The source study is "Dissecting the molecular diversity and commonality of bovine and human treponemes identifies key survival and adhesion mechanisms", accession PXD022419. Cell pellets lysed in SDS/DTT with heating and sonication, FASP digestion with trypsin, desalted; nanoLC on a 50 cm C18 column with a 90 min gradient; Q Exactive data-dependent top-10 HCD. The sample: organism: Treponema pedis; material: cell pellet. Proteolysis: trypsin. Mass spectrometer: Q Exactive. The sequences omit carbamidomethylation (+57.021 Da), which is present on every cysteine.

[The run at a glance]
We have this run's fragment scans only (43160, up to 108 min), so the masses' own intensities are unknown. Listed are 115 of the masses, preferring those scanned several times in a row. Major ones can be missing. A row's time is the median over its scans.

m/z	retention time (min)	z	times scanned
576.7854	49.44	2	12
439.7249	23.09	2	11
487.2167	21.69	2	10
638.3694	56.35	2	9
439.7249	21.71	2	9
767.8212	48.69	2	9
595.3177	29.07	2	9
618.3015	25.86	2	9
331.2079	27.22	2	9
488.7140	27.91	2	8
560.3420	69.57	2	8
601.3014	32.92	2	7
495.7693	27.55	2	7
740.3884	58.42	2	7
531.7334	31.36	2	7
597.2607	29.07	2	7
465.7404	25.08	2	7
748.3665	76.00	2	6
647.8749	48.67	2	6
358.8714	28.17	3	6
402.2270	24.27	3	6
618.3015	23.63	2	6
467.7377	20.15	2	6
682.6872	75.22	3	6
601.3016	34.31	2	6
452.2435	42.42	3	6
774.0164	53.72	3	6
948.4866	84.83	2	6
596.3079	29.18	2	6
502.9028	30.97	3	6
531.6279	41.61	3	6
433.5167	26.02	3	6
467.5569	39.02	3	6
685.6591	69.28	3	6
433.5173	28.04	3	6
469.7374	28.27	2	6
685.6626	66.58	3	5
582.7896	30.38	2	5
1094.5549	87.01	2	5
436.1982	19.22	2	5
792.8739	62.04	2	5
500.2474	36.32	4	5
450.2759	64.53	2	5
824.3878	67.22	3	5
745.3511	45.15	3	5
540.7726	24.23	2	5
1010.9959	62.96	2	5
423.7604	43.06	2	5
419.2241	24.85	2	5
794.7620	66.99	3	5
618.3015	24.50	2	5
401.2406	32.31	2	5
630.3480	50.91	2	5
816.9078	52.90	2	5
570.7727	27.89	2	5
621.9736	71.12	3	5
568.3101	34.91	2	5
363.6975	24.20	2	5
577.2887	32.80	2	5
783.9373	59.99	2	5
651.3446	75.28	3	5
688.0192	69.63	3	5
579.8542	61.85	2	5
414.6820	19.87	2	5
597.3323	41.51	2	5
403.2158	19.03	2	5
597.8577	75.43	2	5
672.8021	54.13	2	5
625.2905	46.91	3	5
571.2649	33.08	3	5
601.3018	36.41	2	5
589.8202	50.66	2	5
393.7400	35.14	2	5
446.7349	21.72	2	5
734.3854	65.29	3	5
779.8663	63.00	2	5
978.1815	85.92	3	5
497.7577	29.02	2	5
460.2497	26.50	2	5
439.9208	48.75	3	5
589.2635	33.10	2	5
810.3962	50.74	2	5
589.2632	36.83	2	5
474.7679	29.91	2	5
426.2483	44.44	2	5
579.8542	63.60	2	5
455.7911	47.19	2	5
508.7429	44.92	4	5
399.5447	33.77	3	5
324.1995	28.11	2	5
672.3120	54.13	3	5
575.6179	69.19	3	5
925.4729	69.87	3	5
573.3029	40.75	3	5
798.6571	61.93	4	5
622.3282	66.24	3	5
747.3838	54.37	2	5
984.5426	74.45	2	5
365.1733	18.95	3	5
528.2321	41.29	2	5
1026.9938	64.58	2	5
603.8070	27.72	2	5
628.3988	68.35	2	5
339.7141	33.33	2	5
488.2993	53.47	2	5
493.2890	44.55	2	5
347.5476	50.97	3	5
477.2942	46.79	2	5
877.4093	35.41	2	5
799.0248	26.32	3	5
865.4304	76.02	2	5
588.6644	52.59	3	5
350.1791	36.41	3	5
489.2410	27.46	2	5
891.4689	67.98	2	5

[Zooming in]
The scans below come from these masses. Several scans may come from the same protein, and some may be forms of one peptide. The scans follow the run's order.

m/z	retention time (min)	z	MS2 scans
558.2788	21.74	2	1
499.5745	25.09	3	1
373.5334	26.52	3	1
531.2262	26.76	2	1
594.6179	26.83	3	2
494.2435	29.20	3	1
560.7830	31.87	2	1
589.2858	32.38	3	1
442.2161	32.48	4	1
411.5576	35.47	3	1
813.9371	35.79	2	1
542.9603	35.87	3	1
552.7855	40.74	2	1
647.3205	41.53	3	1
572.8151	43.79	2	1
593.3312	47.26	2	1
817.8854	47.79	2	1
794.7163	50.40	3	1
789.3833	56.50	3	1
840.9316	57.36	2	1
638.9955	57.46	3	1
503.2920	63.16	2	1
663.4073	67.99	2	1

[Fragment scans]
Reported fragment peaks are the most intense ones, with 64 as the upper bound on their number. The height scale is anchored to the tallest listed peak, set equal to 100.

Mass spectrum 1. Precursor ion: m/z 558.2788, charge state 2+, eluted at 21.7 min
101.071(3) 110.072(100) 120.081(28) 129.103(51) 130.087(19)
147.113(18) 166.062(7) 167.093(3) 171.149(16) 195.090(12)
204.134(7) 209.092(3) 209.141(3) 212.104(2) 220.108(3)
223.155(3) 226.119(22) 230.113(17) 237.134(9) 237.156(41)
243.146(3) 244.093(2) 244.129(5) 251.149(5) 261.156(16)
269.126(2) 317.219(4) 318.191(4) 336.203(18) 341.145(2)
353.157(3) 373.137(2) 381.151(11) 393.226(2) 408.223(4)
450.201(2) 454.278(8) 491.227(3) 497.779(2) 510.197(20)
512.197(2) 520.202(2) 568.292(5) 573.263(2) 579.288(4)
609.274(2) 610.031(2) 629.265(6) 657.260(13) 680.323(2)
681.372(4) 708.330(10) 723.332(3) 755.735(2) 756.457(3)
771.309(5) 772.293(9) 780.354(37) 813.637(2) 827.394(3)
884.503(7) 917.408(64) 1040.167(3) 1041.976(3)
Ions assigned:
immonium H 110.07
immonium F 120.08
y1-18 129.10
y1-17 130.09
y1 147.11
a2 171.15
int. VH-28 209.14
int. VH 237.13
y2-18 243.15
int. GGE 244.09
y2-17 244.13
y2 261.16
b3-18 318.19
b3 336.20
int. GGEE 373.14
int. HGGE 381.15
b4 393.23
y3 408.22
y8-18(2+) 450.20
int. EEFN 520.20
b6 579.29
b7 708.33
y6 723.33
y7 780.35
y8 917.41
Putative peptide: VVHGGEEFNK, 99%
From: Acetate kinase (ackA, S5ZP21, Treponema pedis)

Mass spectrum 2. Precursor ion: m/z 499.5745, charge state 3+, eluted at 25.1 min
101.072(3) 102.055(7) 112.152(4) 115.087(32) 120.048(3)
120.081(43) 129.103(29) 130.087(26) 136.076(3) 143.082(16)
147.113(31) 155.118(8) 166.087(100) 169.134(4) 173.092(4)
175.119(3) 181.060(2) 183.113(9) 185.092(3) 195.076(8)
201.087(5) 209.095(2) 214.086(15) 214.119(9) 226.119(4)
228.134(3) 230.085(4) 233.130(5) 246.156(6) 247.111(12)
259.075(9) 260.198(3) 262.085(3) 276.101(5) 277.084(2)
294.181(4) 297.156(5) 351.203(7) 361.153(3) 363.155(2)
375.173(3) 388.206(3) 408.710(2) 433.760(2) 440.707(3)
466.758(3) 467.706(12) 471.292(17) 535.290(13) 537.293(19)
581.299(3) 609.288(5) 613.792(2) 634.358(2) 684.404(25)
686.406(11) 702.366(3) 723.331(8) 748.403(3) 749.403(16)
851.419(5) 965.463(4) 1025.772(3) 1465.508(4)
Ions assigned:
immonium E 102.06
a2 115.09
immonium F 120.08
y1-18 129.10
y1-17 130.09
b2 143.08
y1 147.11
y2 294.18
y3 351.20
int. M(+15.99)LN 375.17
y5 609.29
y6 723.33
y7 851.42
y8 965.46
Putative peptide: AAEM(+15.99)LNKNEEGFK, 99%
From: Acetate kinase (ackA, S5ZP21, Treponema pedis)

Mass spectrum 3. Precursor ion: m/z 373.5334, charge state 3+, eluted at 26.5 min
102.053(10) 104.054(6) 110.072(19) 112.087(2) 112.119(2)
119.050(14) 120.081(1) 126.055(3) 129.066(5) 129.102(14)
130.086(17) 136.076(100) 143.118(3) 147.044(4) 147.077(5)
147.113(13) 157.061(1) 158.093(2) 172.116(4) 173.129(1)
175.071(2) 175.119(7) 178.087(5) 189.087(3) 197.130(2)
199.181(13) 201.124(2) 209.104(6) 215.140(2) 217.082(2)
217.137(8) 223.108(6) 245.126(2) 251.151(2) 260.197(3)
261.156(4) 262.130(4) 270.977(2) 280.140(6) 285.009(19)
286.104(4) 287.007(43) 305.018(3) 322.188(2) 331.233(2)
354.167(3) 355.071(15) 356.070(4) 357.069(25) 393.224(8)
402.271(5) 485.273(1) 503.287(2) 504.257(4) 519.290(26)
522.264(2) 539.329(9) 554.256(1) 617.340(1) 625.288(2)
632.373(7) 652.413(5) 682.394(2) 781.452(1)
Ions assigned:
immonium H 110.07
y1-18 129.10
y1-17 130.09
immonium Y 136.08
y1 147.11
a2 173.13
b2 201.12
y2 260.20
y3 331.23
y7-18(2+) 393.22
y4 402.27
b5 554.26
Putative peptide: ISDTHYAALK, 80%; something unlisted, 20%
From: ABC transporter domain-containing protein (HMPREF9195_01698, A0AA87NQH4, Treponema medium), if the peptide is right

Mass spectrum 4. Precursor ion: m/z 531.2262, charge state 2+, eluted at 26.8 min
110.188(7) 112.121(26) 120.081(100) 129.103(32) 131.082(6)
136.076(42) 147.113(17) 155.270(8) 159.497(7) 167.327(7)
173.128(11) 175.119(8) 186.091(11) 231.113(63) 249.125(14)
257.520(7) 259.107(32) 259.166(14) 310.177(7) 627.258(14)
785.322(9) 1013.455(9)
Ions assigned:
immonium F 120.08
y1-18 129.10
immonium Y 136.08
y1 147.11
a2 249.13
b2-18 259.11
y2 310.18
y5 627.26
y7 785.32
Putative peptide: EFGTDDSYK, 90%
From: Transcription antitermination protein NusB (nusB, S5ZQ12, Treponema pedis)

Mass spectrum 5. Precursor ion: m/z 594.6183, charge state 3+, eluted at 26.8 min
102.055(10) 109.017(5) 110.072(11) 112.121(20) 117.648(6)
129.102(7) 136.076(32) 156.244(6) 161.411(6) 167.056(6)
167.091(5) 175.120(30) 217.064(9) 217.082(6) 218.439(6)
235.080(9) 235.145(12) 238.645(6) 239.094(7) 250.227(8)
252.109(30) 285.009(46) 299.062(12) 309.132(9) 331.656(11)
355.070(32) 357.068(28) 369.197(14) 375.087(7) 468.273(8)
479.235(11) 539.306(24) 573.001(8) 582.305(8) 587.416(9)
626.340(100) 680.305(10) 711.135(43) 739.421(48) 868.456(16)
Ions assigned:
immonium E 102.06
immonium H 110.07
y1 175.12
int. SE 217.08
b2-17 235.08
b2 252.11
b3 309.13
b7-18(2+) 331.66
y3 369.20
y4 468.27
b5 479.24
y5 539.31
y6 626.34
b7 680.31
y7 739.42
y8 868.46
Putative peptide: NHGAVNSM(+15.99)SEISAVGHR, 99%
From: Acetate kinase (ackA, S5ZP21, Treponema pedis)

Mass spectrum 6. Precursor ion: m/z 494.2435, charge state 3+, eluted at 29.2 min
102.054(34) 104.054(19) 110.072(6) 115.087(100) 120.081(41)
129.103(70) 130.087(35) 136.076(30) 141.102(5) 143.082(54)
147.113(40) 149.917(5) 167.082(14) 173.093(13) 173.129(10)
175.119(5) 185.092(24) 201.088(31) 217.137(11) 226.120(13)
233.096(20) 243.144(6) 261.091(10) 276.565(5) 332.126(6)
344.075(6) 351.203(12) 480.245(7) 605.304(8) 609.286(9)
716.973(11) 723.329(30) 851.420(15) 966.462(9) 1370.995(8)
Against scan 2, the neutral mass is about 15.99 Da lighter. Shared peaks include scan 2's b2, y1, y3, y5, y6 and y7.
Ions assigned:
immonium E 102.05
immonium M 104.05
a2 115.09
immonium F 120.08
y1-18 129.10
y1-17 130.09
b2 143.08
y1 147.11
int. AE-28 173.09
int. AE 201.09
int. EM-28 233.10
int. NK 243.14
int. EM 261.09
int. AEM 332.13
y3 351.20
y4 480.25
y10(2+) 605.30
y5 609.29
y6 723.33
y7 851.42
Putative peptide: AAEMLNKNEEGFK, 99%
From: Acetate kinase (ackA, S5ZP21, Treponema pedis)

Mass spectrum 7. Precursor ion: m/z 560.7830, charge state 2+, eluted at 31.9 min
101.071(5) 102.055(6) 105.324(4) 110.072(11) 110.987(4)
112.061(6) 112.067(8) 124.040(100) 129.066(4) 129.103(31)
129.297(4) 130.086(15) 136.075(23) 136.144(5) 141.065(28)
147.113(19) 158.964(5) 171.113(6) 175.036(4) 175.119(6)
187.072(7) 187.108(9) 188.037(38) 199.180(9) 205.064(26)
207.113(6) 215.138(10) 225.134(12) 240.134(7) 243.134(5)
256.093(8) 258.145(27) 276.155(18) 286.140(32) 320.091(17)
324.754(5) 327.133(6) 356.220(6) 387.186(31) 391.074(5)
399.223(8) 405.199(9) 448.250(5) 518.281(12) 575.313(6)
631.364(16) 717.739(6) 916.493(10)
Ions assigned:
immonium E 102.06
y1-18 129.10
y1-17 130.09
b2-64 141.07
y1 147.11
b2 205.06
b3-64 256.09
y2-18 258.15
y2 276.16
int. DAV 286.14
b3 320.09
int. LIE 356.22
y3-18 387.19
int. DAVL 399.22
y3 405.20
y4 518.28
y5 631.36
y8 916.49
Putative peptide: GM(+15.99)DAVLIEEK, 99%
From: Acetate kinase (ackA, S5ZP21, Treponema pedis)

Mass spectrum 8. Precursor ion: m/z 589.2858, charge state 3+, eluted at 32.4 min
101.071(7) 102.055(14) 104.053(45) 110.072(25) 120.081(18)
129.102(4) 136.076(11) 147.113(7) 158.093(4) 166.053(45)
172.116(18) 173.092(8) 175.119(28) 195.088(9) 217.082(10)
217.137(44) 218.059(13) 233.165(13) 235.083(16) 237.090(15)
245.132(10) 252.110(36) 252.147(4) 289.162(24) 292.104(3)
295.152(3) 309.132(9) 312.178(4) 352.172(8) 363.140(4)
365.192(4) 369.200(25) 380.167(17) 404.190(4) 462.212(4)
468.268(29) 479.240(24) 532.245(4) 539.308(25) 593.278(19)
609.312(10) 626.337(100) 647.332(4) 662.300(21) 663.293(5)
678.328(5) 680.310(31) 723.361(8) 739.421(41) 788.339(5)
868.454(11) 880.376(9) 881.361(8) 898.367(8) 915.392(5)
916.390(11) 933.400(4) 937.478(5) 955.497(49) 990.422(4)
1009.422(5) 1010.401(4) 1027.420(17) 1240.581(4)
Relative to scan 5, this peptide measures about 16.00 Da lighter. Recurring here: that scan's b7, y1, y3, y4, y5, y6, y7 and y8.
Ions assigned:
immonium E 102.06
immonium M 104.05
immonium H 110.07
y1-17 158.09
y1 175.12
int. HG 195.09
int. SE 217.08
b2-17 235.08
b2 252.11
b3-17 292.10
y2-17 295.15
b3 309.13
y2 312.18
y3-17 352.17
b4-17 363.14
int. HGAV 365.19
y3 369.20
b4 380.17
b5-17 462.21
y4 468.27
b5 479.24
y5 539.31
b6 593.28
y6-17 609.31
y6 626.34
b7-18 662.30
b7-17 663.29
b7 680.31
y7 739.42
y8 868.45
b9-18 880.38
b9-17 881.36
y9-18 937.48
y9 955.50
b10-18 1009.42
b10-17 1010.40
b10 1027.42
Putative peptide: NHGAVNSMSEISAVGHR, 99%
From: Acetate kinase (ackA, S5ZP21, Treponema pedis)

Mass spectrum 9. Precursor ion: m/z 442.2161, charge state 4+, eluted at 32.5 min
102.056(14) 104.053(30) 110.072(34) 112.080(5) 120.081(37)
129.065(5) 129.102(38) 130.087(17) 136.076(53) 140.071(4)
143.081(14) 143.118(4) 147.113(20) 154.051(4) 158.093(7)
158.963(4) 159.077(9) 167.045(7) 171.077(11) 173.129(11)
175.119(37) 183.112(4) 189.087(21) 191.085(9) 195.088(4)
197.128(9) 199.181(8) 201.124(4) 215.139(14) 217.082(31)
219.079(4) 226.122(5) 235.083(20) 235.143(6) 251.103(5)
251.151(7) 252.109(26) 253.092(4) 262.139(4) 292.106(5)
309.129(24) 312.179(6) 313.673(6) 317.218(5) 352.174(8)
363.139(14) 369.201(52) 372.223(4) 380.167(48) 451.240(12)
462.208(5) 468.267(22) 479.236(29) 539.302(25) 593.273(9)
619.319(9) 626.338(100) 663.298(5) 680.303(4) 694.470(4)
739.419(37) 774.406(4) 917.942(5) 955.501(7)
The same neutral mass as scan 8, at another charge and at about the same time. The peaks in common include that scan's y1, y2, y3, y4, y5, y6, y7 and y9.
Ions assigned:
immonium E 102.06
immonium M 104.05
immonium H 110.07
int. GA 129.07
y1-17 158.09
int. SA 159.08
int. IS-28 173.13
y1 175.12
int. IS-18 183.11
int. SE-28 189.09
int. SM-28 191.09
int. HG 195.09
int. IS 201.12
int. SE 217.08
int. SM 219.08
y4-17(2+) 226.12
b2-17 235.08
b2 252.11
b3-17 292.11
b3 309.13
y2 312.18
y6(2+) 313.67
y3-17 352.17
b4-17 363.14
y3 369.20
b4 380.17
y4-17 451.24
b5-17 462.21
y4 468.27
b5 479.24
y5 539.30
b6 593.27
y6 626.34
b7 680.30
y7 739.42
y9 955.50
Putative peptide: NHGAVNSMSEISAVGHR, 99%
From: Acetate kinase (ackA, S5ZP21, Treponema pedis)

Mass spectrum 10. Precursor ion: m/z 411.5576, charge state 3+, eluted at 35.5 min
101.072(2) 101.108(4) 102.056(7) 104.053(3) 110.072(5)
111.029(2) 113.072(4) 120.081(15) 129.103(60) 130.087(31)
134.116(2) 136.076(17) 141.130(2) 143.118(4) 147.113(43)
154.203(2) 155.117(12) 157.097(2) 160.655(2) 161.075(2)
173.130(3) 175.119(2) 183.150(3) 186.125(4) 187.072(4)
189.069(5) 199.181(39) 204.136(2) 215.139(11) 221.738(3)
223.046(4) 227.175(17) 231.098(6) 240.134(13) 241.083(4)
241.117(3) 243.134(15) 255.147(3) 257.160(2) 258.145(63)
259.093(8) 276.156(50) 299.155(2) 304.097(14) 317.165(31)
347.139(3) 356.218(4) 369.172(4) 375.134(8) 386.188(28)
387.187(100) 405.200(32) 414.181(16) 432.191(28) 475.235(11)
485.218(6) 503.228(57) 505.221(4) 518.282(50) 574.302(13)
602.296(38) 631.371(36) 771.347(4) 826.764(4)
Relative to scan 7, the neutral mass is about 112.10 Da heavier. Shared peaks include that scan's y1, y2, y3, y4 and y5. Moved by the same mass: that scan's b2 to 317.17 (b3 here), b3 to 432.19 (b4 here).
Ions assigned:
a1 101.11
immonium E 102.06
immonium M 104.05
y1-18 129.10
y1-17 130.09
y1 147.11
int. GM-28 161.08
b2 186.13
int. DA 187.07
int. GM 189.07
int. LI-28 199.18
int. IE-28 215.14
int. LI 227.18
int. EE-28 231.10
int. EE-18 241.08
int. IE 243.13
y2-18 258.15
int. EE 259.09
y2 276.16
b3-18 299.16
int. GMD 304.10
b3 317.17
int. LIE 356.22
int. GMDA 375.13
y3-18 387.19
y3 405.20
b4-18 414.18
b4 432.19
a5 475.24
b5-18 485.22
b5 503.23
y4 518.28
a6 574.30
b6 602.30
y5 631.37
Putative peptide: KGMDAVLIEEK, 99%
From: Acetate kinase (ackA, S5ZP21, Treponema pedis)

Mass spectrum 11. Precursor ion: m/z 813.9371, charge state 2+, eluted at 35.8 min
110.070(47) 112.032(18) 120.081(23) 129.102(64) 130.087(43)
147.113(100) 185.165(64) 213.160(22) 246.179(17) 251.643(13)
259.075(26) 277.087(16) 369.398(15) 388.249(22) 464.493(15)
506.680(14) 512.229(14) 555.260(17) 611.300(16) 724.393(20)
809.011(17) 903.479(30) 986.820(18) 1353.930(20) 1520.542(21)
Ions assigned:
immonium H 110.07
y1-18 129.10
y1-17 130.09
y1 147.11
a2 185.17
b2 213.16
y2 246.18
y4 388.25
int. ITCH 512.23
b11-17(2+) 555.26
b5 611.30
b6 724.39
y10 903.48
Putative peptide: VITCHLGNGSSLAAVK, 90%
From: Acetate kinase (ackA, S5ZP21, Treponema pedis)

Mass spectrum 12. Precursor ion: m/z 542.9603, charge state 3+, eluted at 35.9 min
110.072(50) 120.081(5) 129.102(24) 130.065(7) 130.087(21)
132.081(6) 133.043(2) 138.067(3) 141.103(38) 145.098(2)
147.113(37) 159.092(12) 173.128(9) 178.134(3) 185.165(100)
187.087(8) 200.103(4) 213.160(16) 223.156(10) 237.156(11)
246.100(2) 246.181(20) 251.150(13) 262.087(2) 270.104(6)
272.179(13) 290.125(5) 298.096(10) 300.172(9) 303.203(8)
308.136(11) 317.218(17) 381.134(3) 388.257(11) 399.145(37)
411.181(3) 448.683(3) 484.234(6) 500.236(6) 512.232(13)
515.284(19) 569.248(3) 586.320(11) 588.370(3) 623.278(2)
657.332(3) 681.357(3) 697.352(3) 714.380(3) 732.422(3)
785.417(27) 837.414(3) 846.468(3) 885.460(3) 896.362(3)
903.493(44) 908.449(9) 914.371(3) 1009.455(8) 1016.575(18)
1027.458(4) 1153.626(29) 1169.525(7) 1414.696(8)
Same neutral mass as scan 11, at another charge and at about the same time. The peaks in common include scan 11's b2, y1, y2, y4 and y10.
Ions assigned:
immonium H 110.07
y1-18 129.10
y1-17 130.09
immonium C(cam) 133.04
y1 147.11
a2 185.17
b2 213.16
int. HL-28 223.16
y2 246.18
int. HL 251.15
int. TC 262.09
int. CH-28 270.10
int. CH 298.10
y3 317.22
int. TCH-18 381.13
y4 388.26
int. TCH 399.15
int. CHL 411.18
int. ITCH 512.23
y6 588.37
y13(2+) 657.33
y8 732.42
y9 846.47
y10 903.49
y11 1016.58
y12 1153.63
y14 1414.70
Putative peptide: VITCHLGNGSSLAAVK, 99%
From: Acetate kinase (ackA, S5ZP21, Treponema pedis)
Probably co-isolated: LWAQAPDGVK [z=2] - b2 300.17, y3 303.20, y5 515.28, y6 586.32, y7 714.38, y8 785.42

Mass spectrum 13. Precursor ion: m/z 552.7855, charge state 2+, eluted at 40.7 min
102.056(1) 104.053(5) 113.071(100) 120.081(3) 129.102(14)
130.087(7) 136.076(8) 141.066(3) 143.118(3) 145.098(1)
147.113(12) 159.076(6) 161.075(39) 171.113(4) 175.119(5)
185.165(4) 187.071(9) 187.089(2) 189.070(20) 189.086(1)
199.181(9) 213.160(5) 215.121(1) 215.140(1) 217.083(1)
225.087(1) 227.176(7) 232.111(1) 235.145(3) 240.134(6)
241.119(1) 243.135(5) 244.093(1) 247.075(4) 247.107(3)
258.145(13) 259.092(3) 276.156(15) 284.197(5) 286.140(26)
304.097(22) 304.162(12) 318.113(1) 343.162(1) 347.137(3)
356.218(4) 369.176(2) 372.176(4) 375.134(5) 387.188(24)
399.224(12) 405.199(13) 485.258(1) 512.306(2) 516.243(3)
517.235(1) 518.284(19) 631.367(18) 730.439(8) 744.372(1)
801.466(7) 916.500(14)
Relative to scan 7, this peptide measures about 16.00 Da lighter. Shared peaks include that scan's y1, y2, y3, y4, y5 and y8. Moved by the same mass: scan 7's b2 to 189.07, b3 to 304.10.
Ions assigned:
immonium E 102.06
immonium M 104.05
y1-18 129.10
y1-17 130.09
int. AV-28 143.12
y1 147.11
int. DA-28 159.08
a2 161.08
int. AV 171.11
int. VL-28 185.17
int. DA 187.07
b2 189.07
int. LI-28 199.18
int. VL 213.16
int. IE-28 215.14
int. LI 227.18
int. IE 243.14
int. MD 247.08
y2-18 258.15
int. EE 259.09
y2 276.16
int. AVL 284.20
int. DAV 286.14
b3 304.10
int. MDA 318.11
a4 347.14
int. LIE 356.22
int. IEE 372.18
b4 375.13
y3-18 387.19
int. DAVL 399.22
y3 405.20
int. LIEE 485.26
y4 518.28
y5 631.37
y6 730.44
y7 801.47
y8 916.50
Putative peptide: GMDAVLIEEK, 99%
From: Acetate kinase (ackA, S5ZP21, Treponema pedis)

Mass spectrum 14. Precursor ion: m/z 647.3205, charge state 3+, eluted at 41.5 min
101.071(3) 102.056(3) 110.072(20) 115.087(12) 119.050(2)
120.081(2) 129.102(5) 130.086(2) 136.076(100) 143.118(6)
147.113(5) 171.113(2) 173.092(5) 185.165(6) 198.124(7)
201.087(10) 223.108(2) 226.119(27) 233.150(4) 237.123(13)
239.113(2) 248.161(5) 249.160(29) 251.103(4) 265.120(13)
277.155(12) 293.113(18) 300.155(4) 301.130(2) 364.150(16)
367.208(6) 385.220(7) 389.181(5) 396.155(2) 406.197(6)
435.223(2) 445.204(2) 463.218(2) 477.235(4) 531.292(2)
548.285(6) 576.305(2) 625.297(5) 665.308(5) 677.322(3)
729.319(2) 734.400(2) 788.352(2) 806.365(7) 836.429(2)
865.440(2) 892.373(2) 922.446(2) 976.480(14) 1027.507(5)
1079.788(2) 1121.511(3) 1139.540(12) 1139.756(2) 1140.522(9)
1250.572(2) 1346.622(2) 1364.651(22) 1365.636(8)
Ions assigned:
immonium Q 101.07
immonium E 102.06
immonium H 110.07
y1-18 129.10
y1-17 130.09
immonium Y 136.08
int. AV-28 143.12
y1 147.11
int. AV 171.11
int. EA-28 173.09
int. PQ-28 198.12
int. EA 201.09
int. PQ 226.12
int. HT 239.11
y2 248.16
a2 249.16
int. YE-28 265.12
b2 277.16
int. YE 293.11
int. EAV 300.16
int. YH 301.13
int. YEA 364.15
y3-18 367.21
y3 385.22
int. PQY 389.18
b3 406.20
int. YEAV 463.22
b4 477.24
y4 548.29
b5 576.31
y10-18(2+) 625.30
y5 677.32
y6-18 788.35
y6 806.37
y8 976.48
y9 1139.54
y10-17 1250.57
y11 1364.65
Putative peptide: IYEAVPQYGLEEYHTK, 99%
From: Ribosomal silencing factor RsfS (rsfS, S5ZVI1, Treponema pedis)

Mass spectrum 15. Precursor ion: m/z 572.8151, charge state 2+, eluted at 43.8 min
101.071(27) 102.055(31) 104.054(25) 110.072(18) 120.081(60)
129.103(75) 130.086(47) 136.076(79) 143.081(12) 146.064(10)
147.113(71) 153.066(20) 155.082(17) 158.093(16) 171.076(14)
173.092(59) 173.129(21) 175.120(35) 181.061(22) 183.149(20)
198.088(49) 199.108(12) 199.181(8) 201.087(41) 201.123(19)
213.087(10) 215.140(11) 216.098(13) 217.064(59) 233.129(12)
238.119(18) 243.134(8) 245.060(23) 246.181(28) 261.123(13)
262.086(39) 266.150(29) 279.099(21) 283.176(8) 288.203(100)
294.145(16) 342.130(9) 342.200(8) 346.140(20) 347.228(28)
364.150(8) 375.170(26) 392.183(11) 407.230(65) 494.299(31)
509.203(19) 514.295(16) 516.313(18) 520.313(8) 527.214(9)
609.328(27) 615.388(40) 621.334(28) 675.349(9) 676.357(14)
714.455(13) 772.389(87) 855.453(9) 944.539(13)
Ions assigned:
immonium E 102.06
y1-17 158.09
a2 173.09
y1 175.12
b2 201.09
y2 288.20
y4 516.31
y5 615.39
y6 714.46
y8 944.54
Putative peptide: AEETVVLDLR, 99%
From: Ribosomal silencing factor RsfS (rsfS, S5ZVI1, Treponema pedis)
Probably co-isolated: M(+15.99)NIYDFTVK [z=2] - y1 147.11, y2 246.18, b2 262.09, y3 347.23, b3 375.17, y4 494.30, y5 609.33, y6 772.39

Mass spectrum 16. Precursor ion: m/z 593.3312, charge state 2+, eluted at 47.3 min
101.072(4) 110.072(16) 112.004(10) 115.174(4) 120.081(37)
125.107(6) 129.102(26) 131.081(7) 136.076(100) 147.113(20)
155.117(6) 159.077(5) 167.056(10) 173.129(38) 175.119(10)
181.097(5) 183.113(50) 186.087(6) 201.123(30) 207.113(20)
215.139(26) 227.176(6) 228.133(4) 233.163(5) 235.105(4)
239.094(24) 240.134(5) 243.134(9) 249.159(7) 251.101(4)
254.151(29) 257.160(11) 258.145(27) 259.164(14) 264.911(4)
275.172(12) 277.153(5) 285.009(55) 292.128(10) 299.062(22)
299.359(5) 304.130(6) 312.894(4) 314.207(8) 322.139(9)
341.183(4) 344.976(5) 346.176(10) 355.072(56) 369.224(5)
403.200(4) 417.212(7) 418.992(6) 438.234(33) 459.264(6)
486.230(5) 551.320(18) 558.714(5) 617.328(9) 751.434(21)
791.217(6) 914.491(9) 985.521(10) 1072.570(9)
Ions assigned:
immonium Q 101.07
y1-18 129.10
int. SA-28 131.08
immonium Y 136.08
y1 147.11
int. SA 159.08
a2 173.13
b2-18 183.11
b2 201.12
int. AY-28 207.11
int. LL 227.18
int. AY 235.11
int. LY-28 249.16
int. YS 251.10
b3-18 254.15
y2-18 257.16
y2-17 258.15
y2 275.17
int. LY 277.15
int. YQ 292.13
int. SAY-18 304.13
int. SLL 314.21
int. SAY 322.14
b4-18 417.21
y3 438.23
y4 551.32
b6-18 617.33
y6 751.43
y7 914.49
y8 985.52
y9 1072.57
Putative peptide: LSAYSLLYQK, 99%
From: Transcription antitermination protein NusB (nusB, S5ZQ12, Treponema pedis)

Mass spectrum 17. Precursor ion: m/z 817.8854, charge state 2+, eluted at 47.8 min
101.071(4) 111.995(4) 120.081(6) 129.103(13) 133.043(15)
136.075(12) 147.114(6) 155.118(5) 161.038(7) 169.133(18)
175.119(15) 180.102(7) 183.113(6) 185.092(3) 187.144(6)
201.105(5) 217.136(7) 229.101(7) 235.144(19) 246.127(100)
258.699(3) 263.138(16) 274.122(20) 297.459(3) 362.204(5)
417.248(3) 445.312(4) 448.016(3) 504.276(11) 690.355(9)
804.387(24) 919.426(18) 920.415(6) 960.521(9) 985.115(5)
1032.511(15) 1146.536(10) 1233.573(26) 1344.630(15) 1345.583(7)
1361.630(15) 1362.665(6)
Ions assigned:
immonium Q 101.07
a1 133.04
y1 175.12
a2 246.13
b2 274.12
y3 417.25
y4 504.28
y5 690.36
y6 804.39
y7 919.43
y8 1032.51
y9 1146.54
y10 1233.57
y11-17 1344.63
y11 1361.63
Putative peptide: CIQSNLDNWSLER, 99%
From: Transcription antitermination protein NusB (nusB, S5ZQ12, Treponema pedis)

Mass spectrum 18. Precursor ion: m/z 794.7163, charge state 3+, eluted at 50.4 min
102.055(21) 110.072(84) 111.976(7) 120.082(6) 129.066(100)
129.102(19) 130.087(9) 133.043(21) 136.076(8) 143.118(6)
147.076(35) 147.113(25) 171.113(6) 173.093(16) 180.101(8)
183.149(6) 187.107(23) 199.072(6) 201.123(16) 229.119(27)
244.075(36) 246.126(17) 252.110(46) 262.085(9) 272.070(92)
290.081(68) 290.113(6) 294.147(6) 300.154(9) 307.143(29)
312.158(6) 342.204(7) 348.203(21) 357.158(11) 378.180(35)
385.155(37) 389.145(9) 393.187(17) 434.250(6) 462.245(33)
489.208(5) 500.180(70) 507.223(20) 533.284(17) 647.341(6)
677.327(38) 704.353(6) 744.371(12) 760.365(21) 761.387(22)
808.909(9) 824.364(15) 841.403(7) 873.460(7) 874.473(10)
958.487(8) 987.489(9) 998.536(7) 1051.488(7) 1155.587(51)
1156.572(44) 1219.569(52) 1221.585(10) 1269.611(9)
Ions assigned:
a1 102.06
immonium H 110.07
y1-18 129.10
y1-17 130.09
immonium C(cam) 133.04
int. GI-28 143.12
y1 147.11
int. GI 171.11
int. ID-28 201.12
int. ID 229.12
int. HN 252.11
a2 262.09
b2-18 272.07
b2 290.08
int. DLA 300.15
y2 307.14
int. IDL 342.20
int. PLH 348.20
y3 378.18
b3-18 385.16
int. PLHN 462.25
y4-18 489.21
b4-18 500.18
y4 507.22
y6 677.33
y7-64 760.37
y7 824.36
y9-64 987.49
y9 1051.49
y11-64 1155.59
y11 1219.57
Putative peptide: ECIDLAPLHNPANIM(+15.99)GIEACK, 90%
From: Acetate kinase (ackA, S5ZP21, Treponema pedis)

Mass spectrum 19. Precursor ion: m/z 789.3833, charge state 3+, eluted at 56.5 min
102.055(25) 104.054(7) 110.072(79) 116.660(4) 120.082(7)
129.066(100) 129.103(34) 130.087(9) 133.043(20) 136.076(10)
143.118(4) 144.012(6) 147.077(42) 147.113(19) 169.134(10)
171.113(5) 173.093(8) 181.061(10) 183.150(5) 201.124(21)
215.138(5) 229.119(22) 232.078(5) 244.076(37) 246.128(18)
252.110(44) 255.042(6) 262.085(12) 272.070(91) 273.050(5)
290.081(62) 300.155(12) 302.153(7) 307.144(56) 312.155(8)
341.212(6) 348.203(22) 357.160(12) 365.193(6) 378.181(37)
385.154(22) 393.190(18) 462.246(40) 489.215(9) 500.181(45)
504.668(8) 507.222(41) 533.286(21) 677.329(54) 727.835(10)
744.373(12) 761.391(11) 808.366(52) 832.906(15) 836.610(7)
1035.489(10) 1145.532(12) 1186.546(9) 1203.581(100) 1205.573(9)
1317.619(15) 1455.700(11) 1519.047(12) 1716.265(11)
Against scan 18, this peptide measures about 16.00 Da lighter. Recurring here: that scan's b2, y1, y2, y3, y4 and y6. Moved by the same mass: scan 18's y7 to 808.37, y9 to 1035.49, y11 to 1203.58.
Ions assigned:
a1 102.06
immonium M 104.05
immonium H 110.07
y1-18 129.10
y1-17 130.09
immonium C(cam) 133.04
int. GI-28 143.12
y1 147.11
int. GI 171.11
int. ID-28 201.12
int. ID 229.12
int. HN 252.11
a2 262.09
b2-18 272.07
b2 290.08
int. DLA 300.16
int. IMG 302.15
y2 307.14
int. PLH 348.20
int. LHN 365.19
y3 378.18
b3-18 385.15
int. PLHN 462.25
y4-18 489.22
b4-18 500.18
y4 507.22
y6 677.33
y13(2+) 727.84
y7 808.37
y15(2+) 832.91
y9 1035.49
b10-18 1145.53
y11-17 1186.55
y11 1203.58
y12 1317.62
Putative peptide: ECIDLAPLHNPANIMGIEACK, 99%
From: Acetate kinase (ackA, S5ZP21, Treponema pedis)

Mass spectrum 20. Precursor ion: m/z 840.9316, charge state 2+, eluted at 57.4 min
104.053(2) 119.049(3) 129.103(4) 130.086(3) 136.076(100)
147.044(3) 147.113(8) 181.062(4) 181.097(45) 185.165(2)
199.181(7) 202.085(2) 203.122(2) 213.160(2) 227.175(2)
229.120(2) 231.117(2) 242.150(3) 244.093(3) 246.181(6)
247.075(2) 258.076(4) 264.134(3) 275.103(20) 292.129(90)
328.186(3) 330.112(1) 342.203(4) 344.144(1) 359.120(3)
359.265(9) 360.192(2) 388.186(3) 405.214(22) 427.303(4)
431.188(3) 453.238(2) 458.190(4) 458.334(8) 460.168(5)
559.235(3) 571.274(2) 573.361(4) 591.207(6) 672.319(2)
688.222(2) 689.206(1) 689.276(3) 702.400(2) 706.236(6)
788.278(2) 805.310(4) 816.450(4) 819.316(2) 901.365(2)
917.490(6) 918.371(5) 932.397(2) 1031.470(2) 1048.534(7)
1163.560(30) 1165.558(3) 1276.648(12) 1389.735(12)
Ions assigned:
immonium M 104.05
y1-18 129.10
y1-17 130.09
immonium Y 136.08
y1 147.11
int. VL-28 185.17
int. LI-28 199.18
int. VL 213.16
int. LI 227.18
int. ID 229.12
int. QL 242.15
int. NE 244.09
y2 246.18
int. DM 247.08
a2 264.13
b2-17 275.10
b2 292.13
int. DVL 328.19
int. LID 342.20
int. EDV 344.14
int. NED 359.12
y3 359.27
b3-17 388.19
b3 405.21
int. NEDV 458.19
y4 458.33
int. TNED 460.17
y5 573.36
y6 702.40
y7 816.45
y8 917.49
y9 1048.53
y10 1163.56
y11 1276.65
y12 1389.74
Putative peptide: YQLIDMTNEDVLVK, 99%
From: Acetate kinase (ackA, S5ZP21, Treponema pedis)

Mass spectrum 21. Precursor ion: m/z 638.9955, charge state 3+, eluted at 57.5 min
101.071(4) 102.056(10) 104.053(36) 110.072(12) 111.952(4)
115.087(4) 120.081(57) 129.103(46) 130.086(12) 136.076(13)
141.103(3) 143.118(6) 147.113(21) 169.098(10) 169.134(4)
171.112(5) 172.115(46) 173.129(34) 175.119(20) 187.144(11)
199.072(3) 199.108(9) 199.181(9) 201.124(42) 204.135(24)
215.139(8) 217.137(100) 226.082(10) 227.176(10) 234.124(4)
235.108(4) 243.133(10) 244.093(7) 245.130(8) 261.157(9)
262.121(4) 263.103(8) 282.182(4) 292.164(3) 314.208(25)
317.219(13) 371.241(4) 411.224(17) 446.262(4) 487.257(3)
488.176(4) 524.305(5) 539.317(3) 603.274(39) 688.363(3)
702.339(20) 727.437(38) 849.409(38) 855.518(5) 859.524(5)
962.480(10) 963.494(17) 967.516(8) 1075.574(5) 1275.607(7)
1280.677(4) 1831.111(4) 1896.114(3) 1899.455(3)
Ions assigned:
immonium E 102.06
immonium M 104.05
immonium F 120.08
y1-18 129.10
y1-17 130.09
immonium Y 136.08
y1 147.11
y2 204.14
a2 217.14
b2 245.13
int. PAL 282.18
y3 317.22
int. PALE 411.22
y4 446.26
int. PALEL 524.31
y7 727.44
Putative peptide: MIENFDFYKPALELGK, 99%
From: Ribosomal silencing factor RsfS (rsfS, S5ZVI1, Treponema pedis)
Probably co-isolated: SILLFVPESDR [z=2] - y1 175.12, b2 201.12, b3 314.21, y5 603.27, y6 702.34, y7 849.41, y9 1075.57

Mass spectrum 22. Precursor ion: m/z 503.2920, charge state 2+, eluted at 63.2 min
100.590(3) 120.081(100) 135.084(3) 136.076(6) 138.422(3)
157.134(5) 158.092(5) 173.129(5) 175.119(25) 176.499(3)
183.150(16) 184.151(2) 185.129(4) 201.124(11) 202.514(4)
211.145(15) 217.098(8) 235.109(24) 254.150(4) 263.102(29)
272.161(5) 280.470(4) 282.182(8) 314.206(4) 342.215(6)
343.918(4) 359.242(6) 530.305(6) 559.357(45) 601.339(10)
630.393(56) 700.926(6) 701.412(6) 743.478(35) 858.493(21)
Ions assigned:
immonium F 120.08
int. LA-28 157.13
y1-17 158.09
int. SI-28 173.13
y1 175.12
int. LA 185.13
int. SI 201.12
a2 235.11
int. LAS-18 254.15
b2 263.10
int. LAS 272.16
int. SIL 314.21
y3-17 342.22
y3 359.24
y5 559.36
y6 630.39
y7 743.48
Putative peptide: FDLASILAR, 99%
From: Alpha-amylase (TPE_0757, S5ZYS2, Treponema pedis)

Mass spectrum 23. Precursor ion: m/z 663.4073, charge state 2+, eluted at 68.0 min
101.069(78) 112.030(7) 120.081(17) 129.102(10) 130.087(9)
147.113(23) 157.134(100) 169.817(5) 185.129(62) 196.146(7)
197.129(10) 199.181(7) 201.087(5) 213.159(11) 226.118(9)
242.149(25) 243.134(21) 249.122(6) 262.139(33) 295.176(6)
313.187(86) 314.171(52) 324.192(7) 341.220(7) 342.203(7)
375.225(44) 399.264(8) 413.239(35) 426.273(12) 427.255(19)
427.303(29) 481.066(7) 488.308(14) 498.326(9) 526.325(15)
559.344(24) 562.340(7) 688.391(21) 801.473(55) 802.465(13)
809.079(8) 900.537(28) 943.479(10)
Ions assigned:
y1-18 129.10
y1-17 130.09
y1 147.11
a2 157.13
b2 185.13
int. EA 201.09
int. LV 213.16
int. IQ 242.15
int. LE 243.13
y2 262.14
b3-18 295.18
b3 313.19
int. LEA 314.17
int. VLE-18 324.19
int. QLV 341.22
int. VLE 342.20
y3 375.23
int. VLEA 413.24
b4 426.27
int. LEAL 427.26
y4 488.31
y5 559.34
y10-18(2+) 562.34
y6 688.39
y7 801.47
y8 900.54
Putative peptide: AIQLVLEALIDK, 99%
From: Acetate kinase (ackA, S5ZP21, Treponema pedis)

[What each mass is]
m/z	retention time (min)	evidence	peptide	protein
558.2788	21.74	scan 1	VVHGGEEFNK	ackA
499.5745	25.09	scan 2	AAEM(+15.99)LNKNEEGFK	ackA
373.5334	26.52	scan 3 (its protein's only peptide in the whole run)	ISDTHYAALK (uncertain)	ABC transporter domain-containing protein (A0AA87NQH4), if the peptide is right (rests on one peptide)
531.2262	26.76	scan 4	EFGTDDSYK	nusB
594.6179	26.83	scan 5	NHGAVNSM(+15.99)SEISAVGHR	ackA
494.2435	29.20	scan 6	AAEMLNKNEEGFK	ackA
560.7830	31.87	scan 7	GM(+15.99)DAVLIEEK	ackA
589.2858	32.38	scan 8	NHGAVNSMSEISAVGHR	ackA
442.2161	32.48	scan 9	NHGAVNSMSEISAVGHR	ackA
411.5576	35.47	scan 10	KGMDAVLIEEK	ackA
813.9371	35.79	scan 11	VITCHLGNGSSLAAVK	ackA
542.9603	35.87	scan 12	VITCHLGNGSSLAAVK	ackA
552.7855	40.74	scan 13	GMDAVLIEEK	ackA
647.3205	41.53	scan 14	IYEAVPQYGLEEYHTK	rsfS
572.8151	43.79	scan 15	AEETVVLDLR	rsfS
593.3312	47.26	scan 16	LSAYSLLYQK	nusB
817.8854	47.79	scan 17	CIQSNLDNWSLER	nusB
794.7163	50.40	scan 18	ECIDLAPLHNPANIM(+15.99)GIEACK	ackA
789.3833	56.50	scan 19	ECIDLAPLHNPANIMGIEACK	ackA
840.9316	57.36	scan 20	YQLIDMTNEDVLVK	ackA
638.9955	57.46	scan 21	MIENFDFYKPALELGK	rsfS
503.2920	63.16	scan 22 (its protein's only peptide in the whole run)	FDLASILAR	Alpha-amylase (S5ZYS2) (rests on one peptide)
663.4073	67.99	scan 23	AIQLVLEALIDK	ackA

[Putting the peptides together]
- Scans 1, 2, 5, 6, 7, 8, 9, 10, 11, 12, 13, 18, 19, 20 and 23: 9 peptides of Acetate kinase (ackA, S5ZP21, Treponema pedis). These scans cover residues 15-28, 46-56, 63-101, 115-135 and 191-219 of its 397 residues.
- Scans 4, 16 and 17: 3 peptides of Transcription antitermination protein NusB (nusB, S5ZQ12, Treponema pedis). These scans cover residues 72-84, 95-104 and 121-129 of its 142 residues.
- Scans 14, 15 and 21: 3 peptides of Ribosomal silencing factor RsfS (rsfS, S5ZVI1, Treponema pedis). These scans cover residues 1-16, 23-32 and 59-74 of its 119 residues.